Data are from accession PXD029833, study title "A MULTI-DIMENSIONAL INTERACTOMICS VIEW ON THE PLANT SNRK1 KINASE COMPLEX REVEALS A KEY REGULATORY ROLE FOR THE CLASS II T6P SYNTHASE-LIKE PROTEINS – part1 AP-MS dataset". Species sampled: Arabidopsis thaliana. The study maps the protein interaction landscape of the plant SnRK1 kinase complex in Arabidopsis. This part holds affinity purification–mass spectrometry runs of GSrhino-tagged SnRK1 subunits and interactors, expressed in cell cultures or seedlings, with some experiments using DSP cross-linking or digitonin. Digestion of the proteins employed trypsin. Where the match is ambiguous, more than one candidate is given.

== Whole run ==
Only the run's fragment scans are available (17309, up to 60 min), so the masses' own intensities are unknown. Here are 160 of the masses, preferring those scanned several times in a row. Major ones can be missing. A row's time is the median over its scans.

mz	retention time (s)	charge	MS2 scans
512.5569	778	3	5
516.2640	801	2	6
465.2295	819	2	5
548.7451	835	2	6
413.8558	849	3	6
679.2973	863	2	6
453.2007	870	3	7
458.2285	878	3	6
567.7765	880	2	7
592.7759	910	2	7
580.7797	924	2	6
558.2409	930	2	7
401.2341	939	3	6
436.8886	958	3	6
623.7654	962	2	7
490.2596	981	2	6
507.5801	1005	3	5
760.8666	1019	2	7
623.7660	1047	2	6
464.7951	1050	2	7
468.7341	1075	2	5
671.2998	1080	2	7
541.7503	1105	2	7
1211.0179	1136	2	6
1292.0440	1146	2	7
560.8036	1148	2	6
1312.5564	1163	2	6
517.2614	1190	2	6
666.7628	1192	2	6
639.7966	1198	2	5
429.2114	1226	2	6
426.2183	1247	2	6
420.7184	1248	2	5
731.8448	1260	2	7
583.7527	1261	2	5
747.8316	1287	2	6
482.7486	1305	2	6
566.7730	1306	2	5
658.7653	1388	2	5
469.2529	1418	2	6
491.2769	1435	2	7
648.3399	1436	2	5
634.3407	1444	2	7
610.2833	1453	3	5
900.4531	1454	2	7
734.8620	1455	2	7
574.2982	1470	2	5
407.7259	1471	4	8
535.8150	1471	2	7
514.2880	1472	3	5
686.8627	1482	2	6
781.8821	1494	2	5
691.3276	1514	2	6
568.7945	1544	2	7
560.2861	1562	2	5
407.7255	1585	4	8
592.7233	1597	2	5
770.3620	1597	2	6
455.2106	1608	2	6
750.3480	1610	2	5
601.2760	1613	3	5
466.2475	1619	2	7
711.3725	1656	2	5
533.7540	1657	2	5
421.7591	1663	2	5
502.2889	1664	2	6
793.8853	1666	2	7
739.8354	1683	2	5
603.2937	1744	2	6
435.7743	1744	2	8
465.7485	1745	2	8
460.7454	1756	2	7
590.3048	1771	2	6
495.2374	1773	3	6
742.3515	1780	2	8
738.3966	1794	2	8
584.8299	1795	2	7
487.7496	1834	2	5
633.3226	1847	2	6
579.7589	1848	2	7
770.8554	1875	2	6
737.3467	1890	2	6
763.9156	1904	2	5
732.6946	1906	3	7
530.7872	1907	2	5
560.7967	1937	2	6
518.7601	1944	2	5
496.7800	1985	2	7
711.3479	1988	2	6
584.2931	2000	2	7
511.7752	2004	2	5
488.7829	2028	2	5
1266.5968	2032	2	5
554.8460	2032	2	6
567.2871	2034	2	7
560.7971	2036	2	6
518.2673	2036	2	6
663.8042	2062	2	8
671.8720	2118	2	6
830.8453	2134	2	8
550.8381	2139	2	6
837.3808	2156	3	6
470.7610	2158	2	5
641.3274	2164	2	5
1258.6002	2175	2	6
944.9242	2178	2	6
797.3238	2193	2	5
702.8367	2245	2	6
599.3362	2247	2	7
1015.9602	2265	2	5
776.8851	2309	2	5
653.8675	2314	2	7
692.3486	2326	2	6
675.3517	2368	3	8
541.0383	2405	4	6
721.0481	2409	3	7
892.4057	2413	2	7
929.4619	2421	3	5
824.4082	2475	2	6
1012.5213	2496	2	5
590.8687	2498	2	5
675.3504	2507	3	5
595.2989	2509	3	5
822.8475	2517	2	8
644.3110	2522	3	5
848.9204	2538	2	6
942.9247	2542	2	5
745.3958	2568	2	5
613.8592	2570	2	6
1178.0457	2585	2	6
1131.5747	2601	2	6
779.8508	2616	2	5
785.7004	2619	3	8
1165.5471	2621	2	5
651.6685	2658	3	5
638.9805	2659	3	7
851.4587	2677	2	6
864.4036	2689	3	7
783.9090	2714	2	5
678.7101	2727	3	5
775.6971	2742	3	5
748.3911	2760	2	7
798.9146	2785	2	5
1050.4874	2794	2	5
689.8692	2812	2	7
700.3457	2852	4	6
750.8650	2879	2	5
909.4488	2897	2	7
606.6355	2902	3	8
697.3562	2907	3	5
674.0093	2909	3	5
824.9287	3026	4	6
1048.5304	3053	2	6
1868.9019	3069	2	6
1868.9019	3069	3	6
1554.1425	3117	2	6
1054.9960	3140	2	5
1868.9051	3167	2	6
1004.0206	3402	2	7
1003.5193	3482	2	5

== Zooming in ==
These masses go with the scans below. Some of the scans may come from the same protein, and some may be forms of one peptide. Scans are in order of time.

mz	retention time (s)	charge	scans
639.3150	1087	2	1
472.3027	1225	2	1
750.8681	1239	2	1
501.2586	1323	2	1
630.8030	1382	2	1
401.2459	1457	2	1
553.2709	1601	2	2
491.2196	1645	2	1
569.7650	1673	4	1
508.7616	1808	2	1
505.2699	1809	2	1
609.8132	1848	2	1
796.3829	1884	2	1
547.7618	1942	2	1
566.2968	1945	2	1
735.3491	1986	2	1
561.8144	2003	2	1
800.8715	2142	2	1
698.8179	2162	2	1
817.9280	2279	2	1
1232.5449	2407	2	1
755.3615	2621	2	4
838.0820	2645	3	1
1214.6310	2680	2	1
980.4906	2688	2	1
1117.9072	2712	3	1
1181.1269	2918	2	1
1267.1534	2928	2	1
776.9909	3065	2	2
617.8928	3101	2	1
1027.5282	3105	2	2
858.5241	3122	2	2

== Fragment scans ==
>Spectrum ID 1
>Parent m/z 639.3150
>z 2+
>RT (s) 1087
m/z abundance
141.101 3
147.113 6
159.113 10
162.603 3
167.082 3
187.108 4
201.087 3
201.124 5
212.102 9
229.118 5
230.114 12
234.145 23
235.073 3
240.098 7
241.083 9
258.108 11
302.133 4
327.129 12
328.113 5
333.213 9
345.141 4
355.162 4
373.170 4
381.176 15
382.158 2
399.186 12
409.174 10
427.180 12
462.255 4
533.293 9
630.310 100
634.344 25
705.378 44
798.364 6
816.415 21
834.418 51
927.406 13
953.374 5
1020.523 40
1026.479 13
Top candidate: QESVEATAEVSK
Conf.: 0.99
Lower-ranked matches: -
Source protein: 26S proteasome non-ATPase regulatory subunit 2 homolog A (RPN1A, Q9SIV2) (or a close relative)
Fragment assignments:
147.113: y1
159.113: int(SV-28)
187.108: int(SV)
201.087: int(EA)
201.124: int(VE-28)
229.118: int(VE)
230.114: a2
234.145: y2
240.098: b2-18
241.083: b2-17
258.108: b2
302.133: int(EAT)
327.129: b3-18
328.113: b3-17
333.213: y3
345.141: b3
373.170: int(EATA)
427.180: b4-17
462.255: y4
533.293: y5
630.310: precursor-18(2+)
634.344: y6
705.378: y7
798.364: b8-18
816.415: y8-18
834.418: y8
927.406: b9-18
1020.523: y10
1026.479: b10-18

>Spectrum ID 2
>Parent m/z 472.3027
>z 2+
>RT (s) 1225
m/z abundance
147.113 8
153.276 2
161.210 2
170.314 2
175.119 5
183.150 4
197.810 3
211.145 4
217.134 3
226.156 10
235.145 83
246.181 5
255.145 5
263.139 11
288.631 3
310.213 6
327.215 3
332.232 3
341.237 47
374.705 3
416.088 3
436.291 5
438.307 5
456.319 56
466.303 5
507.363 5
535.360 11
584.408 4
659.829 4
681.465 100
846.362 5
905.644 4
Top candidate: YVPKPIVK
Conf.: 0.99
Lower-ranked matches: -
Source protein: Protein MODIFIER OF SNC1 1 (MOS1, Q9SB63)
Fragment assignments:
147.113: y1
183.150: int(PI-28)
211.145: int(PI)
226.156: int(PK)
235.145: a2
246.181: y2
263.139: b2
310.213: int(PIV)
341.237: y6(2+)
436.291: int(PKPI)
438.307: y4-18
456.319: y4
535.360: int(PKPIV)
584.408: y5
681.465: y6

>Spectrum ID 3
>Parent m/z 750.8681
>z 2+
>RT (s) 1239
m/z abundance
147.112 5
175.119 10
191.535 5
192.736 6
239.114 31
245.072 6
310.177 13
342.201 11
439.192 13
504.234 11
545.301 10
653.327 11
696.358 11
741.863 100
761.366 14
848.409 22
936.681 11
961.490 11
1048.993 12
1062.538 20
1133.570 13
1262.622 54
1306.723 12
Top candidate: HTEATLSTDEQIR
Conf.: 0.99
Lower-ranked matches: -
Source protein: hypothetical protein (AT9943_LOCUS2421, A0A7G2DTN6)
Fragment assignments:
175.119: y1
239.114: b2
439.192: b4
545.301: y4
653.327: b6
741.863: precursor-18(2+)
761.366: y6
848.409: y7
961.490: y8
1062.538: y9
1133.570: y10
1262.622: y11

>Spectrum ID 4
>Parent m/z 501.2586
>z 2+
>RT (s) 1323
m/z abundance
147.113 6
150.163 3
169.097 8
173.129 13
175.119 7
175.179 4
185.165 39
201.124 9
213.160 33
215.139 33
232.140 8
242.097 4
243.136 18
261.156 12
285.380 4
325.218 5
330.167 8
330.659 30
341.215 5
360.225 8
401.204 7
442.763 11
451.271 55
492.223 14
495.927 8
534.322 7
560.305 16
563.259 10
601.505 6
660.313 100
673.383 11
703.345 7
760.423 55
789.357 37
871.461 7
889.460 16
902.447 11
Top candidate: VLEPAMEGR
Conf.: 0.99
Lower-ranked matches: -
Source protein: DEAD-box ATP-dependent RNA helicase 53, mitochondrial (RH53, Q9LUW5) (or a close relative)
Fragment assignments:
169.097: int(PA)
175.119: y1
185.165: a2
213.160: b2
215.139: int(LE-28)
232.140: y2
243.136: int(LE)
330.659: y6(2+)
492.223: y4
563.259: y5
660.313: y6
789.357: y7
902.447: y8

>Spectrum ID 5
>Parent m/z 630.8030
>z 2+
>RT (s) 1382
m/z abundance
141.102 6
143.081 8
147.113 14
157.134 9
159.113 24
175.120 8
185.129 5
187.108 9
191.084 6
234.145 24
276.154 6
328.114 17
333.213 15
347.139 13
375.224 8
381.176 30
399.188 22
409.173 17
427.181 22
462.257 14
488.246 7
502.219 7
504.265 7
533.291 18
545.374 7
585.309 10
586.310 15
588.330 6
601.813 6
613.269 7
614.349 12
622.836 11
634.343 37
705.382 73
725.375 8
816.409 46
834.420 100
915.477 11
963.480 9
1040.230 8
Compared with scan 1, this peptide measures about 17.02 Da lighter. Shared peaks include that scan's y1, y2, y3, y4, y5, y6, y7 and y8. Moved by the same mass: scan 1's b3 to 328.114.
Top candidate: [-17.0265]-QESVEATAEVSK
Conf.: 0.99
Lower-ranked matches: -
Source protein: 26S proteasome non-ATPase regulatory subunit 2 homolog A (RPN1A, Q9SIV2) (or a close relative)
Fragment assignments:
147.113: y1
159.113: int(SV-28)
187.108: int(SV)
234.145: y2
328.114: b3
333.213: y3
399.188: a4
409.173: b4-18
427.181: b4
462.257: y4
533.291: y5
634.343: y6
705.382: y7
816.409: y8-18
834.420: y8
915.477: y9-18

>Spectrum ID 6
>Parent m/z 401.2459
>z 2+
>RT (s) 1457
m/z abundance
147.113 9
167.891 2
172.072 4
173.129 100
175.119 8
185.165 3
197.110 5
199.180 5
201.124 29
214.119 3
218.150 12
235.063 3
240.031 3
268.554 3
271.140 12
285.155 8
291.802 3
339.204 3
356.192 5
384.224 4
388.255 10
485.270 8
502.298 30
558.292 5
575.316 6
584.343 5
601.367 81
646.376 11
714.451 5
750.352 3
Top candidate: SLVNGLAK
Conf.: 0.99
Lower-ranked matches: -
Source protein: Small ribosomal subunit protein mS86 (rPPR1) (PPR336, Q8LE47)
Fragment assignments:
147.113: y1
172.072: int(NG)
173.129: a2
201.124: b2
214.119: int(VN)
218.150: y2
271.140: int(VNG)
285.155: int(NGL)
356.192: int(NGLA)
384.224: int(LVNG)
388.255: y4
485.270: y5-17
502.298: y5
584.343: b6
601.367: y6
714.451: y7

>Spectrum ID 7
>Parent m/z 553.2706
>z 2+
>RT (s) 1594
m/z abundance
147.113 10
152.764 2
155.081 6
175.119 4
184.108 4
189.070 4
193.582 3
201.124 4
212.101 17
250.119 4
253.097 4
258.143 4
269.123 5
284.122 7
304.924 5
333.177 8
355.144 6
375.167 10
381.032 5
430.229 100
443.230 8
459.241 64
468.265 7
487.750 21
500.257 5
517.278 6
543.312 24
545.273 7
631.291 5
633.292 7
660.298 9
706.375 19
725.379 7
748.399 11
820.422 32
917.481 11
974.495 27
Top candidate: MGPNYIPGEK
Conf.: 0.99
Lower-ranked matches: -
Source protein: Elongation factor 2 (LOS1, Q9ASR1)
Fragment assignments:
147.113: y1
155.081: int(GP)
184.108: int(PN-28)
189.070: b2
212.101: int(PN)
258.143: y2-18
269.123: int(GPN)
284.122: int(PGE)
333.177: y3
375.167: int(PNY)
430.229: y4
459.241: y8(2+)
487.750: y9(2+)
543.312: y5
706.375: y6
820.422: y7
917.481: y8
974.495: y9

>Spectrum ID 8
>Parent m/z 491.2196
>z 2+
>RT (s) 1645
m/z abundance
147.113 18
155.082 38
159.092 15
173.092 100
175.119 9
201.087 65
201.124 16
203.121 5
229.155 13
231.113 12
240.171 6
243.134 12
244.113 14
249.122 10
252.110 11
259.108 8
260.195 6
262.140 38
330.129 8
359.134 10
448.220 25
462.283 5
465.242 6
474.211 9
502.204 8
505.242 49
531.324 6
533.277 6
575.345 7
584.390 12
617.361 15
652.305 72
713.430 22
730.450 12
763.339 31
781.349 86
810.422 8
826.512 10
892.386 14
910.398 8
Top candidate: AEEFGWDK
Conf.: 0.99
Lower-ranked matches: -
Source protein: Elongation factor 2 (LOS1, Q9ASR1)
Fragment assignments:
147.113: y1
159.092: imm(W)
173.092: a2
201.087: b2
262.140: y2
330.129: b3
359.134: int(GWD)
448.220: y3
505.242: y4
652.305: y5
763.339: y6-18
781.349: y6
892.386: y7-18
910.398: y7

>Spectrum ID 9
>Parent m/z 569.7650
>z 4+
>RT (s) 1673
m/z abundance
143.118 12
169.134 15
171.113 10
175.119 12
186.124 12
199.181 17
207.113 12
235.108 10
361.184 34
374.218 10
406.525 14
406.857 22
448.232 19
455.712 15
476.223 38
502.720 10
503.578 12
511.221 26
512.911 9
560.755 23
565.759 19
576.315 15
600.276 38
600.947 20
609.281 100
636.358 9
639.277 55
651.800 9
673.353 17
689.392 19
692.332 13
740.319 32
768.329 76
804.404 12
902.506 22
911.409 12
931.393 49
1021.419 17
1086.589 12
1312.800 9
Top candidate: [-17.0265]-QNLHYEYKPVGSHTYDGER
Conf.: 0.99
Lower-ranked matches: -
Source protein: Protein MODIFIER OF SNC1 1 (MOS1, Q9SB63)
Fragment assignments:
175.119: y1
361.184: y3
406.525: y11(3+)
448.232: a4
476.223: b4
503.578: y13(3+)
511.221: y9(2+)
512.911: b13(3+)
560.755: y10(2+)
600.276: y11-18(2+)
600.947: b15(3+)
609.281: y11(2+)
639.277: b5
740.319: y6
768.329: b6
931.393: b7
1021.419: y9

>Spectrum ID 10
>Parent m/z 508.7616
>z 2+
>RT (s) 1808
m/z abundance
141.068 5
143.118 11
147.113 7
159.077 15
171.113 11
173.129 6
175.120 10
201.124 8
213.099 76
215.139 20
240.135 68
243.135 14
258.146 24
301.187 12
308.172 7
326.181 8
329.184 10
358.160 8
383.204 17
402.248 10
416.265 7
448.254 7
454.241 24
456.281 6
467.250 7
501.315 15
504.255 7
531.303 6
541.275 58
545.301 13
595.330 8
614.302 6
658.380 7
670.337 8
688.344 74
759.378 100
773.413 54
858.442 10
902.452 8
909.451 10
Top candidate: GTVAFSAGLHG
Conf.: 0.99
Lower-ranked matches: -
Source protein: Elongation factor 2 (LOS1, Q9ASR1)
Fragment assignments:
141.068: b2-18
143.118: int(VA-28)
159.077: b2
171.113: int(VA)
173.129: int(TV-28)
201.124: int(TV)
213.099: y2
240.135: b3-18
258.146: b3
301.187: a4
308.172: y3-18
326.181: y3
329.184: b4
383.204: y4
454.241: y5
541.275: y6
670.337: y7-18
688.344: y7
759.378: y8
858.442: y9

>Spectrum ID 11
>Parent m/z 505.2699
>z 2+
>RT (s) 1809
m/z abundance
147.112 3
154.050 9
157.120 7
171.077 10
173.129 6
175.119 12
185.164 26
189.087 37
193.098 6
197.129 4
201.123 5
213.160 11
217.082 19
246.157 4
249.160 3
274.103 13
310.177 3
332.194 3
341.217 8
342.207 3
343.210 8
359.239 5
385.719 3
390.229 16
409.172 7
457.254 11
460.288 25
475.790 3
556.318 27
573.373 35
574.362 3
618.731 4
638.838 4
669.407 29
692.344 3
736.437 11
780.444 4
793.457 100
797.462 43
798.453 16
Top candidate: SEGYLTLAR
Conf.: 0.99
Lower-ranked matches: -
Source protein: 26S proteasome non-ATPase regulatory subunit 2 homolog A (RPN1A, Q9SIV2) (or a close relative)
Fragment assignments:
175.119: y1
189.087: a2
217.082: b2
246.157: y2
274.103: b3
359.239: y3
460.288: y4
573.373: y5
736.437: y6
793.457: y7

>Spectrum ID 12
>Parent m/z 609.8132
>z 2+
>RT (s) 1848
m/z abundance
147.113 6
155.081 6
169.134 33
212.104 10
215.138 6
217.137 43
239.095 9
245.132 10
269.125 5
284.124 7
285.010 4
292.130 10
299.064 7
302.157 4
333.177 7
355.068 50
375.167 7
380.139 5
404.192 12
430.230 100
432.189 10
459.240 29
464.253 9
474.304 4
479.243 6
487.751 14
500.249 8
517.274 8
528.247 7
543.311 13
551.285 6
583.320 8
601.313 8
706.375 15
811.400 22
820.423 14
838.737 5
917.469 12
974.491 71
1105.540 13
Compared with scan 7, the neutral mass is about 113.09 Da heavier. The peaks in common include that scan's y4, y5, y6, y7, y8, y8(2+), y9 and y9(2+). Shifted by that mass: scan 7's b2 to 302.157 (b3 here).
Top candidate: IMGPNYIPGEK
Conf.: 0.99
Lower-ranked matches: -
Source protein: Elongation factor 2 (LOS1, Q9ASR1)
Fragment assignments:
147.113: y1
155.081: int(GP)
212.104: int(PN)
217.137: a2
245.132: b2
269.125: int(GPN)
284.124: int(PGE)
302.157: b3
333.177: y3
375.167: int(PNY)
430.230: y4
432.189: int(GPNY)
459.240: y8(2+)
479.243: y9-17(2+)
487.751: y9(2+)
543.311: y5
706.375: y6
820.423: y7
917.469: y8
974.491: y9
1105.540: y10

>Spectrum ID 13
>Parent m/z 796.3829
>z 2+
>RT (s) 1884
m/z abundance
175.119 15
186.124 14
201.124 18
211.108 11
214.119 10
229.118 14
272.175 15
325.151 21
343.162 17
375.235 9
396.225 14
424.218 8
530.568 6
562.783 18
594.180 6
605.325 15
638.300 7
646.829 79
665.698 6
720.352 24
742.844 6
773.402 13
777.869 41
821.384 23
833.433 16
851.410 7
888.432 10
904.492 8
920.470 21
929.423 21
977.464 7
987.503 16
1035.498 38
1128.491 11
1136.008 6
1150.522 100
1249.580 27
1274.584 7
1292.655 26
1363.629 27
Top candidate: EVNVDDSLDTESIR
Conf.: 0.90
Lower-ranked matches: -
Source protein: Protein MODIFIER OF SNC1 1 (MOS1, Q9SB63)
Fragment assignments:
175.119: y1
186.124: int(VN-28)
201.124: a2
211.108: b2-18
214.119: int(VN)
229.118: b2
325.151: b3-18
343.162: b3
375.235: y3
424.218: b4-18
605.325: y5
720.352: y6
833.433: y7
920.470: y8
1035.498: y9
1150.522: y10
1249.580: y11
1363.629: y12

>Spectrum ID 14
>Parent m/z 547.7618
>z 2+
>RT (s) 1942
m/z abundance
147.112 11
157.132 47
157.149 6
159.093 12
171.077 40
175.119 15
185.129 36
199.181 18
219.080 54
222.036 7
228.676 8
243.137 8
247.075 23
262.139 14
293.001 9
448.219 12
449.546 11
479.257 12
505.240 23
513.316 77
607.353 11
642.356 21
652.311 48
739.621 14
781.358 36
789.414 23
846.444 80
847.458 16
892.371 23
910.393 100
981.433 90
Against scan 8, this peptide measures about 113.08 Da heavier. Shared peaks include that scan's y1, y2, y3, y4, y5, y6 and y7.
Top candidate: LAEEFGWDK
Conf.: 0.99
Lower-ranked matches: -
Source protein: Elongation factor 2 (LOS1, Q9ASR1)
Fragment assignments:
147.112: y1
157.132: a2
159.093: imm(W)
185.129: b2
262.139: y2
448.219: y3
505.240: y4
652.311: y5
781.358: y6
910.393: y7
981.433: y8

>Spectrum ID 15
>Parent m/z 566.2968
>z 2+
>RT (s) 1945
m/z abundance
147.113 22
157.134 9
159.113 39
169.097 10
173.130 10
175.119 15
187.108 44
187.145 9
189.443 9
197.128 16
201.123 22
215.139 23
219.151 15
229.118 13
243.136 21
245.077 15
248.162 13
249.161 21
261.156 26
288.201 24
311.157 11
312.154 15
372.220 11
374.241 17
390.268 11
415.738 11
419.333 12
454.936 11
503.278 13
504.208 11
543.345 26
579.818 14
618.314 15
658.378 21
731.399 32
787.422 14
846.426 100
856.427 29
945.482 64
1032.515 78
Top candidate: VSVDLDELNK
Conf.: 0.99
Lower-ranked matches: -
Source protein: Adenylyl cyclase (DL3860C, Q1JPP0)
Fragment assignments:
147.113: y1
159.113: a2
169.097: b2-18
187.108: b2
201.123: int(DL-28)
215.139: int(EL-28)
229.118: int(DL)
243.136: int(EL)
245.077: int(DE)
261.156: y2
374.241: y3
503.278: y4
618.314: y5
731.399: y6
846.426: y7
945.482: y8
1032.515: y9

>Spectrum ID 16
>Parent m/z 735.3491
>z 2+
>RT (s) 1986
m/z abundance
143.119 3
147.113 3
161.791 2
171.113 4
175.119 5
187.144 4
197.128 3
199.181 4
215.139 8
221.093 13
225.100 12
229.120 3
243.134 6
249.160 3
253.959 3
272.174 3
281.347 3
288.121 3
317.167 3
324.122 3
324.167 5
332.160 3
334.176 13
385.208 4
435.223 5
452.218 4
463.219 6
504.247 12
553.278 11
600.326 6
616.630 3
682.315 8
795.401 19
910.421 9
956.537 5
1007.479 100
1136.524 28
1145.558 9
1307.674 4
Top candidate: YGIEPDLETYNR
Conf.: 0.99
Lower-ranked matches: -
Source protein: Small ribosomal subunit protein mS86 (rPPR1) (PPR336, Q8LE47) (or a close relative)
Fragment assignments:
143.119: int(GI-28)
171.113: int(GI)
175.119: y1
215.139: int(IE-28)
221.093: b2
229.120: int(DL)
243.134: int(IE)
334.176: b3
435.223: a4
463.219: b4
504.247: y8(2+)
553.278: y4
682.315: y5
795.401: y6
910.421: y7
1007.479: y8
1136.524: y9

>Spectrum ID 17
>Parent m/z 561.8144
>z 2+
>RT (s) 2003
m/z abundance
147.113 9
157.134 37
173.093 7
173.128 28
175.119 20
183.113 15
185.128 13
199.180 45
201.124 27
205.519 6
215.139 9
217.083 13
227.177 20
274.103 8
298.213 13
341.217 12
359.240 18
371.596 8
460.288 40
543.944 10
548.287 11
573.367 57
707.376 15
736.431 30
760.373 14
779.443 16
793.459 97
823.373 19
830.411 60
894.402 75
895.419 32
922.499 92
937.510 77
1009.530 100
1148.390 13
Relative to scan 11, this peptide measures about 113.09 Da heavier. The peaks in common include that scan's y1, y3, y4, y5, y6 and y7.
Top candidate: LSEGYLTLAR
Conf.: 0.99
Lower-ranked matches: -
Source protein: 26S proteasome non-ATPase regulatory subunit 2 homolog A (RPN1A, Q9SIV2) (or a close relative)
Fragment assignments:
157.134: int(LA-28)
173.128: a2
175.119: y1
183.113: b2-18
185.128: int(LA)
201.124: b2
215.139: int(LT)
217.083: int(SE)
274.103: int(SEG)
359.240: y3
460.288: y4
573.367: y5
736.431: y6
793.459: y7
922.499: y8
1009.530: y9

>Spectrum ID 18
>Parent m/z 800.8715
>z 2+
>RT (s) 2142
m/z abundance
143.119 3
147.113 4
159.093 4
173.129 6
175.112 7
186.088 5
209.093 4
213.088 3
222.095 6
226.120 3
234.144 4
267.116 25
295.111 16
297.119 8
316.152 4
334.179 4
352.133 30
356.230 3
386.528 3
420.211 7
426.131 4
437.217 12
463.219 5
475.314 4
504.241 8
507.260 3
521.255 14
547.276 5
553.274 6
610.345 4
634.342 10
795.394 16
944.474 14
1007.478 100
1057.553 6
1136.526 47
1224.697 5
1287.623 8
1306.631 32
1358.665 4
Against scan 16, the neutral mass is about 131.04 Da heavier. Shared peaks include that scan's y4, y6, y8, y8(2+) and y9. Moved by the same mass: that scan's b2 to 352.133 (b3 here).
Top candidate: MYGIEPDLETYNR
Conf.: 0.99
Lower-ranked matches: -
Source protein: Small ribosomal subunit protein mS86 (rPPR1) (PPR336, Q8LE47) (or a close relative)
Fragment assignments:
213.088: int(PD)
267.116: a2
295.111: b2
334.179: int(YGI)
352.133: b3
463.219: int(YGIE)
504.241: y8(2+)
553.274: y4
795.394: y6
1007.478: y8
1136.526: y9
1306.631: y11

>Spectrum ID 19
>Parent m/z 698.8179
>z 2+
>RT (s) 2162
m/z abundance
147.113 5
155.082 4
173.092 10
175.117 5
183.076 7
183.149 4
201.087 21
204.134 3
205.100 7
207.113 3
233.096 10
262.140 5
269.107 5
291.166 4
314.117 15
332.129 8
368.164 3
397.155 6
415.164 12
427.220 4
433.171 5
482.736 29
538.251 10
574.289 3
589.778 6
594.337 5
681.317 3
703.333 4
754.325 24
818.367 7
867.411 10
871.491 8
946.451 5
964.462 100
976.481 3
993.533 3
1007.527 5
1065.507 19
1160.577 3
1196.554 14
Top candidate: EAMTPLSEFEDK
Conf.: 0.99
Lower-ranked matches: -
Source protein: Elongation factor 2 (LOS1, Q9ASR1)
Fragment assignments:
147.113: y1
173.092: a2
183.076: b2-18
201.087: b2
205.100: int(MT-28)
233.096: int(MT)
262.140: y2
314.117: b3-18
332.129: b3
415.164: b4-18
427.220: int(PLSE)
433.171: b4
482.736: y8(2+)
538.251: y4
574.289: int(PLSEF)
589.778: y10-18(2+)
703.333: int(PLSEFE)
754.325: y6
867.411: y7
946.451: y8-18
964.462: y8
1065.507: y9
1196.554: y10

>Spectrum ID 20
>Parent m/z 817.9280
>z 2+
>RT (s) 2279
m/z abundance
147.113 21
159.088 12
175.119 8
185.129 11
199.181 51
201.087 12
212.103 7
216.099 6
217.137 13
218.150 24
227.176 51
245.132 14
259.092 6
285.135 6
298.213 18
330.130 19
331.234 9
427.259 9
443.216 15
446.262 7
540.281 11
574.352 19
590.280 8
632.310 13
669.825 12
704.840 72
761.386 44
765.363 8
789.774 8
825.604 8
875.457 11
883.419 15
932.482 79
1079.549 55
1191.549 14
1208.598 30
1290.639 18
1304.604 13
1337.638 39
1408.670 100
Top candidate: ILAEEFGWDKDLAK
Conf.: 0.99
Lower-ranked matches: -
Source protein: Elongation factor 2 (LOS1, Q9ASR1)
Fragment assignments:
147.113: y1
185.129: int(LA)
199.181: a2
201.087: int(AE)
218.150: y2
227.176: b2
259.092: int(EE)
298.213: b3
330.130: int(AEE)
331.234: y3
427.259: b4
443.216: int(LAEE)
446.262: y4
540.281: y9(2+)
574.352: y5
704.840: y12(2+)
761.386: y13(2+)
875.457: y7
932.482: y8
1079.549: y9
1191.549: y10-17
1208.598: y10
1304.604: b11
1337.638: y11
1408.670: y12

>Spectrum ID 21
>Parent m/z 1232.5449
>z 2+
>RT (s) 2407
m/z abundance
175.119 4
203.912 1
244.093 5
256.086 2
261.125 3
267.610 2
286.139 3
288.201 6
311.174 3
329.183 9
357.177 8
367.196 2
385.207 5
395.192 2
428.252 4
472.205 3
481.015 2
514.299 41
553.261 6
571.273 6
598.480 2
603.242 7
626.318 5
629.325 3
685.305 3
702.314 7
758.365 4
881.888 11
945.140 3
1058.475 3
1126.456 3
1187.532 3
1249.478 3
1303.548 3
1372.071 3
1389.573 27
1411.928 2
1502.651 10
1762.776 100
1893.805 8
Top candidate: ADGLVDMPYISDENADEDPEIR
Conf.: 0.98
Lower-ranked matches: -
Source protein: Aha1 domain-containing protein (MEC18.18, Q9LHL7)
Fragment assignments:
175.119: y1
244.093: b3
261.125: int(PY)
286.139: int(DGL)
288.201: y2
329.183: a4
357.177: b4
385.207: int(DGLV)
514.299: y4
553.261: b6-18
571.273: b6
629.325: y5
702.314: b7
758.365: y6
881.888: y15(2+)
1058.475: y9
1187.532: y10
1389.573: y12
1502.651: y13
1762.776: y15
1893.805: y16

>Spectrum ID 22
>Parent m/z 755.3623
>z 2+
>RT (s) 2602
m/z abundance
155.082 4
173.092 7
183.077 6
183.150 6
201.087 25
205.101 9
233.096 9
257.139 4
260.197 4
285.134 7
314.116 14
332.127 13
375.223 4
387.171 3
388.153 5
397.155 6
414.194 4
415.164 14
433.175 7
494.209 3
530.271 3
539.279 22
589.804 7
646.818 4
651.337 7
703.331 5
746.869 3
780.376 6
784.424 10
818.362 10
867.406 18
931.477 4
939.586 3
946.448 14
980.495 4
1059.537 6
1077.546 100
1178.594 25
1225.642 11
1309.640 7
Compared with scan 19, this peptide measures about 113.09 Da heavier. Shared peaks include scan 19's b2, b3 and b4. Moved by the same mass: that scan's y1 to 260.197 (y2 here), y2 to 375.223 (y3 here), y4 to 651.337 (y5 here), y6 to 867.406 (y7 here), y7 to 980.495 (y8 here).
Top candidate: EAMTPLSEFEDKL
Conf.: 0.99
Lower-ranked matches: -
Source protein: Elongation factor 2 (LOS1, Q9ASR1)
Fragment assignments:
173.092: a2
183.077: b2-18
201.087: b2
205.101: int(MT-28)
233.096: int(MT)
260.197: y2
314.116: b3-18
332.127: b3
375.223: y3
415.164: b4-18
433.175: b4
530.271: y9-18(2+)
539.279: y9(2+)
589.804: y10(2+)
651.337: y5
703.331: int(PLSEFE)
780.376: y6
867.406: y7
980.495: y8
1059.537: y9-18
1077.546: y9
1178.594: y10
1309.640: y11

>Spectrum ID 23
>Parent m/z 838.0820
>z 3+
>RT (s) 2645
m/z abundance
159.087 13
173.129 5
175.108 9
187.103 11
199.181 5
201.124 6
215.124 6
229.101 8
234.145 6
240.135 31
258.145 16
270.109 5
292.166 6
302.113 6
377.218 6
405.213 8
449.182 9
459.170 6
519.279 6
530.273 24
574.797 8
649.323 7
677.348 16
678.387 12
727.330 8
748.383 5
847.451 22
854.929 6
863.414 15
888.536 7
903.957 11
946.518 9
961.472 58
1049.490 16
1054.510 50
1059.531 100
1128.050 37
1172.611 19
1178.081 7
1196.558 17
Top candidate: ASVFWDVEDYKIPDGLSAGEVSK
Conf.: 0.90
Lower-ranked matches: -
Source protein: NYN domain-containing protein (At3g62460, A0A384KNX8)
Fragment assignments:
173.129: int(LS-28)
201.124: int(LS)
234.145: y2
240.135: b3-18
258.145: b3
270.109: int(PDG)
292.166: int(YK)
302.113: int(WD)
377.218: a4
405.213: b4
449.182: int(FWD)
459.170: int(DVED)
519.279: y5
530.273: y11(2+)
677.348: y7
847.451: y9
903.957: y17(2+)
961.472: y18(2+)
1054.510: y19(2+)
1059.531: y11
1128.050: y20(2+)
1172.611: y12

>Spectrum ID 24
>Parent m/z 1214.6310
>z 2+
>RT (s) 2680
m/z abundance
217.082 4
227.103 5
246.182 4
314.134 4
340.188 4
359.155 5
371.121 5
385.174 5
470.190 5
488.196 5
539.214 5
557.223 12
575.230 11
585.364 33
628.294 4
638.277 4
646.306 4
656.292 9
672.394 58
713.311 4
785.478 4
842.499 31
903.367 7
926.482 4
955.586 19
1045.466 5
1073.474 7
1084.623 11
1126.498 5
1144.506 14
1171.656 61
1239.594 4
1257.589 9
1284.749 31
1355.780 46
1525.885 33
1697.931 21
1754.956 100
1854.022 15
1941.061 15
Top candidate: VGDSESVGGDGLAISELGISPEIVK
Conf.: 0.99
Lower-ranked matches: -
Source protein: DEAD-box ATP-dependent RNA helicase 53, mitochondrial (RH53, Q9LUW5)
Fragment assignments:
217.082: int(SE)
227.103: int(PE)
246.182: y2
314.134: int(SPE)
340.188: int(PEI)
359.155: b4
470.190: b5-18
488.196: b5
557.223: b6-18
575.230: b6
585.364: y5
656.292: b7-18
672.394: y6
713.311: b8-18
785.478: y7
842.499: y8
903.367: b10
955.586: y9
1073.474: b12
1084.623: y10
1126.498: b13-18
1144.506: b13
1171.656: y11
1239.594: b14-18
1257.589: b14
1284.749: y12
1355.780: y13
1525.885: y15
1697.931: y17
1754.956: y18
1854.022: y19
1941.061: y20

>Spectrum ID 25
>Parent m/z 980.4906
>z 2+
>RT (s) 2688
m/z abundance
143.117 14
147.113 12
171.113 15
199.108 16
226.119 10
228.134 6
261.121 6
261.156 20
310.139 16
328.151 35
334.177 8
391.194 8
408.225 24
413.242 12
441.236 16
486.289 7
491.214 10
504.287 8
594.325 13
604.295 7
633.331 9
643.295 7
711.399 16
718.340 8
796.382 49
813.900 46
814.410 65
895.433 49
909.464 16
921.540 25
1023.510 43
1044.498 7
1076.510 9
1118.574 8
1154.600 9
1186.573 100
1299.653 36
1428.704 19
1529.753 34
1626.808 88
Top candidate: GIYPTEIYNLSDSVFNK
Conf.: 0.99
Lower-ranked matches: -
Source protein: Protein MAK16 homolog (At1g23280, F4I4Q1)
Fragment assignments:
143.117: a2
147.113: y1
171.113: b2
199.108: int(PT)
228.134: int(NL)
261.121: int(YP)
261.156: y2
310.139: int(PTE-18)
328.151: int(PTE)
334.177: b3
391.194: y3-17
408.225: y3
441.236: int(PTEI)
491.214: int(YPTE)
594.325: y5
604.295: int(PTEIY)
718.340: int(PTEIYN)
796.382: y7
813.900: y14(2+)
895.433: y15(2+)
909.464: y8
1023.510: y9
1186.573: y10
1299.653: y11
1428.704: y12
1529.753: y13
1626.808: y14

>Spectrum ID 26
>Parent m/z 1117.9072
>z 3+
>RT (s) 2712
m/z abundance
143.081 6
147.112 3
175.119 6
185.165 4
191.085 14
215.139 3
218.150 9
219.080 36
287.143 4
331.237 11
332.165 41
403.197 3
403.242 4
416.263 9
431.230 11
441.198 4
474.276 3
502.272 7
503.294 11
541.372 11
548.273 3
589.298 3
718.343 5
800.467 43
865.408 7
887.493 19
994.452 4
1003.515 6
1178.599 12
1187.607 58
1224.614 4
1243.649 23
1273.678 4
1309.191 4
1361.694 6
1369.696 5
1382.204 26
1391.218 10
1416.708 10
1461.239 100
Top candidate: not identified

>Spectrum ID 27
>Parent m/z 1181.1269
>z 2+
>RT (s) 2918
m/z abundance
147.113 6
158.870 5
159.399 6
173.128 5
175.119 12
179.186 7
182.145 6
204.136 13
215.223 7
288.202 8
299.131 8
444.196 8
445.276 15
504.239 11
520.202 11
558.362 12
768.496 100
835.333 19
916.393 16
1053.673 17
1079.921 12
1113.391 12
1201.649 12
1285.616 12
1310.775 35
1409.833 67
Top candidate: DAGFETMTVVQEATLPIILQGK
Conf.: 0.90
Lower-ranked matches: -
Source protein: DEAD-box ATP-dependent RNA helicase 26 (RH26, Q9FNM7)
Fragment assignments:
147.113: y1
204.136: y2
445.276: y4
520.202: b5
558.362: y5
768.496: y7
835.333: b8-18
1053.673: y10
1310.775: y12
1409.833: y13

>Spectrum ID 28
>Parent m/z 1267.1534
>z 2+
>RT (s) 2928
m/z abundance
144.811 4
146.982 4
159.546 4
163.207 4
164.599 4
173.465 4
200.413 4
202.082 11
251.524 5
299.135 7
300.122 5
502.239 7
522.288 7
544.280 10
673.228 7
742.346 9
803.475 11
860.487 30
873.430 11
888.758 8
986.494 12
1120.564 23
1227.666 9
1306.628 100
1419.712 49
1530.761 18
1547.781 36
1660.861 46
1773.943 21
Top candidate: SNLQTSELLQIGEMEGPALDLFK
Conf.: 0.99
Lower-ranked matches: -
Source protein: Signal recognition particle subunit SRP68 (At5g61970, A0A654GEA1)
Fragment assignments:
202.082: b2
522.288: y4
544.280: b5
742.346: b7-18
803.475: y7
860.487: y8
873.430: b8
986.494: y18-18(2+)
1120.564: y10
1227.666: b11
1306.628: y12
1419.712: y13
1530.761: y14-17
1547.781: y14
1660.861: y15
1773.943: y16

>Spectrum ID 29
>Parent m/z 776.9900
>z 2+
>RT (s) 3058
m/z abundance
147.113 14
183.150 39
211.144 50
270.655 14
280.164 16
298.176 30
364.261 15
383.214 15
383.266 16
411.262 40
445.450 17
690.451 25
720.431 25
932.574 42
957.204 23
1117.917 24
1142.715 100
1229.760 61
Top candidate: IPLSPILEGFIILK
Conf.: 0.90
Lower-ranked matches: -
Source protein: 26S proteasome non-ATPase regulatory subunit 2 homolog A (RPN1A, Q9SIV2)
Fragment assignments:
147.113: y1
183.150: a2
211.144: b2
280.164: int(PLS-18)
298.176: int(PLS)
383.266: a4
411.262: b4
690.451: y6
932.574: y8
1142.715: y10
1229.760: y11

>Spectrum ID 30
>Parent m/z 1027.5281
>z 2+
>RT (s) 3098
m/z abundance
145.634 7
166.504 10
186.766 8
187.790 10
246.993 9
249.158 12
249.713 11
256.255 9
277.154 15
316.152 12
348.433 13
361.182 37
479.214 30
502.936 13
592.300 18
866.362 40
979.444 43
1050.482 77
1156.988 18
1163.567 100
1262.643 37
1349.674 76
Top candidate: YLSDILSVLALTMSADGER
Conf.: 0.99
Lower-ranked matches: -
Source protein: 26S proteasome non-ATPase regulatory subunit 2 homolog A (RPN1A, Q9SIV2)
Fragment assignments:
249.158: a2
277.154: b2
316.152: int(LSD)
361.182: y3
479.214: b4
592.300: b5
866.362: y8
979.444: y9
1050.482: y10
1163.567: y11
1262.643: y12
1349.674: y13

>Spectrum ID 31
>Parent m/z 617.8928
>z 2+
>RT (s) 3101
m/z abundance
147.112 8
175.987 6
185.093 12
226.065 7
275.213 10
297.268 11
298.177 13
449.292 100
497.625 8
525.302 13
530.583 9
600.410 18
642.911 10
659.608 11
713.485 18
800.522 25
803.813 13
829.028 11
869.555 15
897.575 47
Top candidate: [-17.0265]-QILPSIVQLLK
Conf.: 0.99
Lower-ranked matches: -
Source protein: hypothetical protein (AT9943_LOCUS2421, A0A7G2DTN6)
Fragment assignments:
147.112: y1
185.093: int(PS)
298.177: int(LPS)
449.292: y8(2+)
525.302: int(PSIVQ)
600.410: y5
713.485: y6
800.522: y7
897.575: y8

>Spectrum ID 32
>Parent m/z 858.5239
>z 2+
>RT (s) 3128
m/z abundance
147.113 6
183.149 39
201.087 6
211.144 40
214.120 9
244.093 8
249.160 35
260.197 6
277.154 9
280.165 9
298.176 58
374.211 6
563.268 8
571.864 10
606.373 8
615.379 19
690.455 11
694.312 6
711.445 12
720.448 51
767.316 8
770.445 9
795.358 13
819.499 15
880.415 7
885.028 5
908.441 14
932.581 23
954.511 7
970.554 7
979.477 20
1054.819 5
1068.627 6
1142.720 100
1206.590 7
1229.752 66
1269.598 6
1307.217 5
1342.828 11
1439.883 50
Compared with scan 29, the neutral mass is about 163.07 Da heavier. Shared peaks include that scan's y1, y6, y8, y10 and y11. Shifted by that mass: scan 29's b2 to 374.211 (b3 here).
Top candidate: YIPLSPILEGFIILK
Conf.: 0.99
Lower-ranked matches: -
Source protein: 26S proteasome non-ATPase regulatory subunit 2 homolog A (RPN1A, Q9SIV2)
Fragment assignments:
147.113: y1
183.149: int(IP-28)
211.144: int(IP)
249.160: a2
260.197: y2
277.154: b2
280.165: int(PLS-18)
298.176: int(PLS)
374.211: b3
571.864: y10(2+)
606.373: y11-18(2+)
615.379: y11(2+)
690.455: y6
711.445: y13-18(2+)
720.448: y13(2+)
819.499: y7
932.581: y8
1142.720: y10
1229.752: y11
1342.828: y12
1439.883: y13

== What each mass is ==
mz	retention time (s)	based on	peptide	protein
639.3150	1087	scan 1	QESVEATAEVSK	RPN1A (or a close relative)
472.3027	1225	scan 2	YVPKPIVK	MOS1
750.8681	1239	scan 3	HTEATLSTDEQIR	hypothetical protein (A0A7G2DTN6)
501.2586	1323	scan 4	VLEPAMEGR	RH53 (or a close relative)
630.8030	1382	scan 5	[-17.0265]-QESVEATAEVSK	RPN1A (or a close relative)
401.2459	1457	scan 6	SLVNGLAK	PPR336
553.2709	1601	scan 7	MGPNYIPGEK	LOS1
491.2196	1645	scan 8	AEEFGWDK	LOS1
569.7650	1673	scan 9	[-17.0265]-QNLHYEYKPVGSHTYDGER	MOS1
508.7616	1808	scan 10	GTVAFSAGLHG	LOS1
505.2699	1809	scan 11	SEGYLTLAR	RPN1A (or a close relative)
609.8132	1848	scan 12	IMGPNYIPGEK	LOS1
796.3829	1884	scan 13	EVNVDDSLDTESIR	MOS1
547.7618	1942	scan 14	LAEEFGWDK	LOS1
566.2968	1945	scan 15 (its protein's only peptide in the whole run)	VSVDLDELNK	Adenylyl cyclase (Q1JPP0) (rests on one peptide)
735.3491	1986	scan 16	YGIEPDLETYNR	PPR336 (or a close relative)
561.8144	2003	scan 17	LSEGYLTLAR	RPN1A (or a close relative)
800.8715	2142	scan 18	MYGIEPDLETYNR	PPR336 (or a close relative)
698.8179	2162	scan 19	EAMTPLSEFEDK	LOS1
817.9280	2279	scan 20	ILAEEFGWDKDLAK	LOS1
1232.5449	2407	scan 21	ADGLVDMPYISDENADEDPEIR	MEC18.18
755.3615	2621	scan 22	EAMTPLSEFEDKL	LOS1
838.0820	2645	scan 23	ASVFWDVEDYKIPDGLSAGEVSK	NYN domain-containing protein (A0A384KNX8)
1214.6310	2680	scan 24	VGDSESVGGDGLAISELGISPEIVK	RH53
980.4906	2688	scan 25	GIYPTEIYNLSDSVFNK	Protein MAK16 homolog (F4I4Q1)
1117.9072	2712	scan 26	not assigned	-
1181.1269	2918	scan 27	DAGFETMTVVQEATLPIILQGK	RH26
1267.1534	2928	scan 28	SNLQTSELLQIGEMEGPALDLFK	Signal recognition particle subunit SRP68 (A0A654GEA1)
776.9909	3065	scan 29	IPLSPILEGFIILK	RPN1A
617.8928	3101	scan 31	[-17.0265]-QILPSIVQLLK	hypothetical protein (A0A7G2DTN6)
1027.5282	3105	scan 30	YLSDILSVLALTMSADGER	RPN1A
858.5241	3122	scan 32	YIPLSPILEGFIILK	RPN1A

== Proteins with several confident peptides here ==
- Scans 1, 5, 11, 17, 29, 30 and 32: 6 peptides of 26S proteasome non-ATPase regulatory subunit 2 homolog A (RPN1A, Q9SIV2). These scans cover residues 115-133, 325-334, 575-586 and 869-883 of its 891 residues. 3 of the peptides could also come from a close relative.
- Scans 2, 9 and 13: 3 peptides of Protein MODIFIER OF SNC1 1 (MOS1, Q9SB63). These scans cover residues 643-656, 1013-1020 and 1345-1363 of its 1412 residues.
- Scans 3 and 31: 2 peptides of hypothetical protein (AT9943_LOCUS2421, A0A7G2DTN6). These scans cover residues 148-160 and 316-326 of its 576 residues.
- Scans 4 and 24: 2 peptides of DEAD-box ATP-dependent RNA helicase 53, mitochondrial (RH53, Q9LUW5). These scans cover residues 93-117 and 134-142 of its 616 residues. 1 of the peptides could also come from a close relative.
- Scans 6, 16 and 18: 3 peptides of Small ribosomal subunit protein mS86 (rPPR1) (PPR336, Q8LE47). These scans cover residues 180-192 and 367-374 of its 408 residues. 2 of the peptides could also come from a close relative.
- Scans 7, 8, 10, 12, 14, 19, 20 and 22: 8 peptides of Elongation factor 2 (LOS1, Q9ASR1). These scans cover residues 207-217, 411-421, 619-632 and 831-843 of its 843 residues.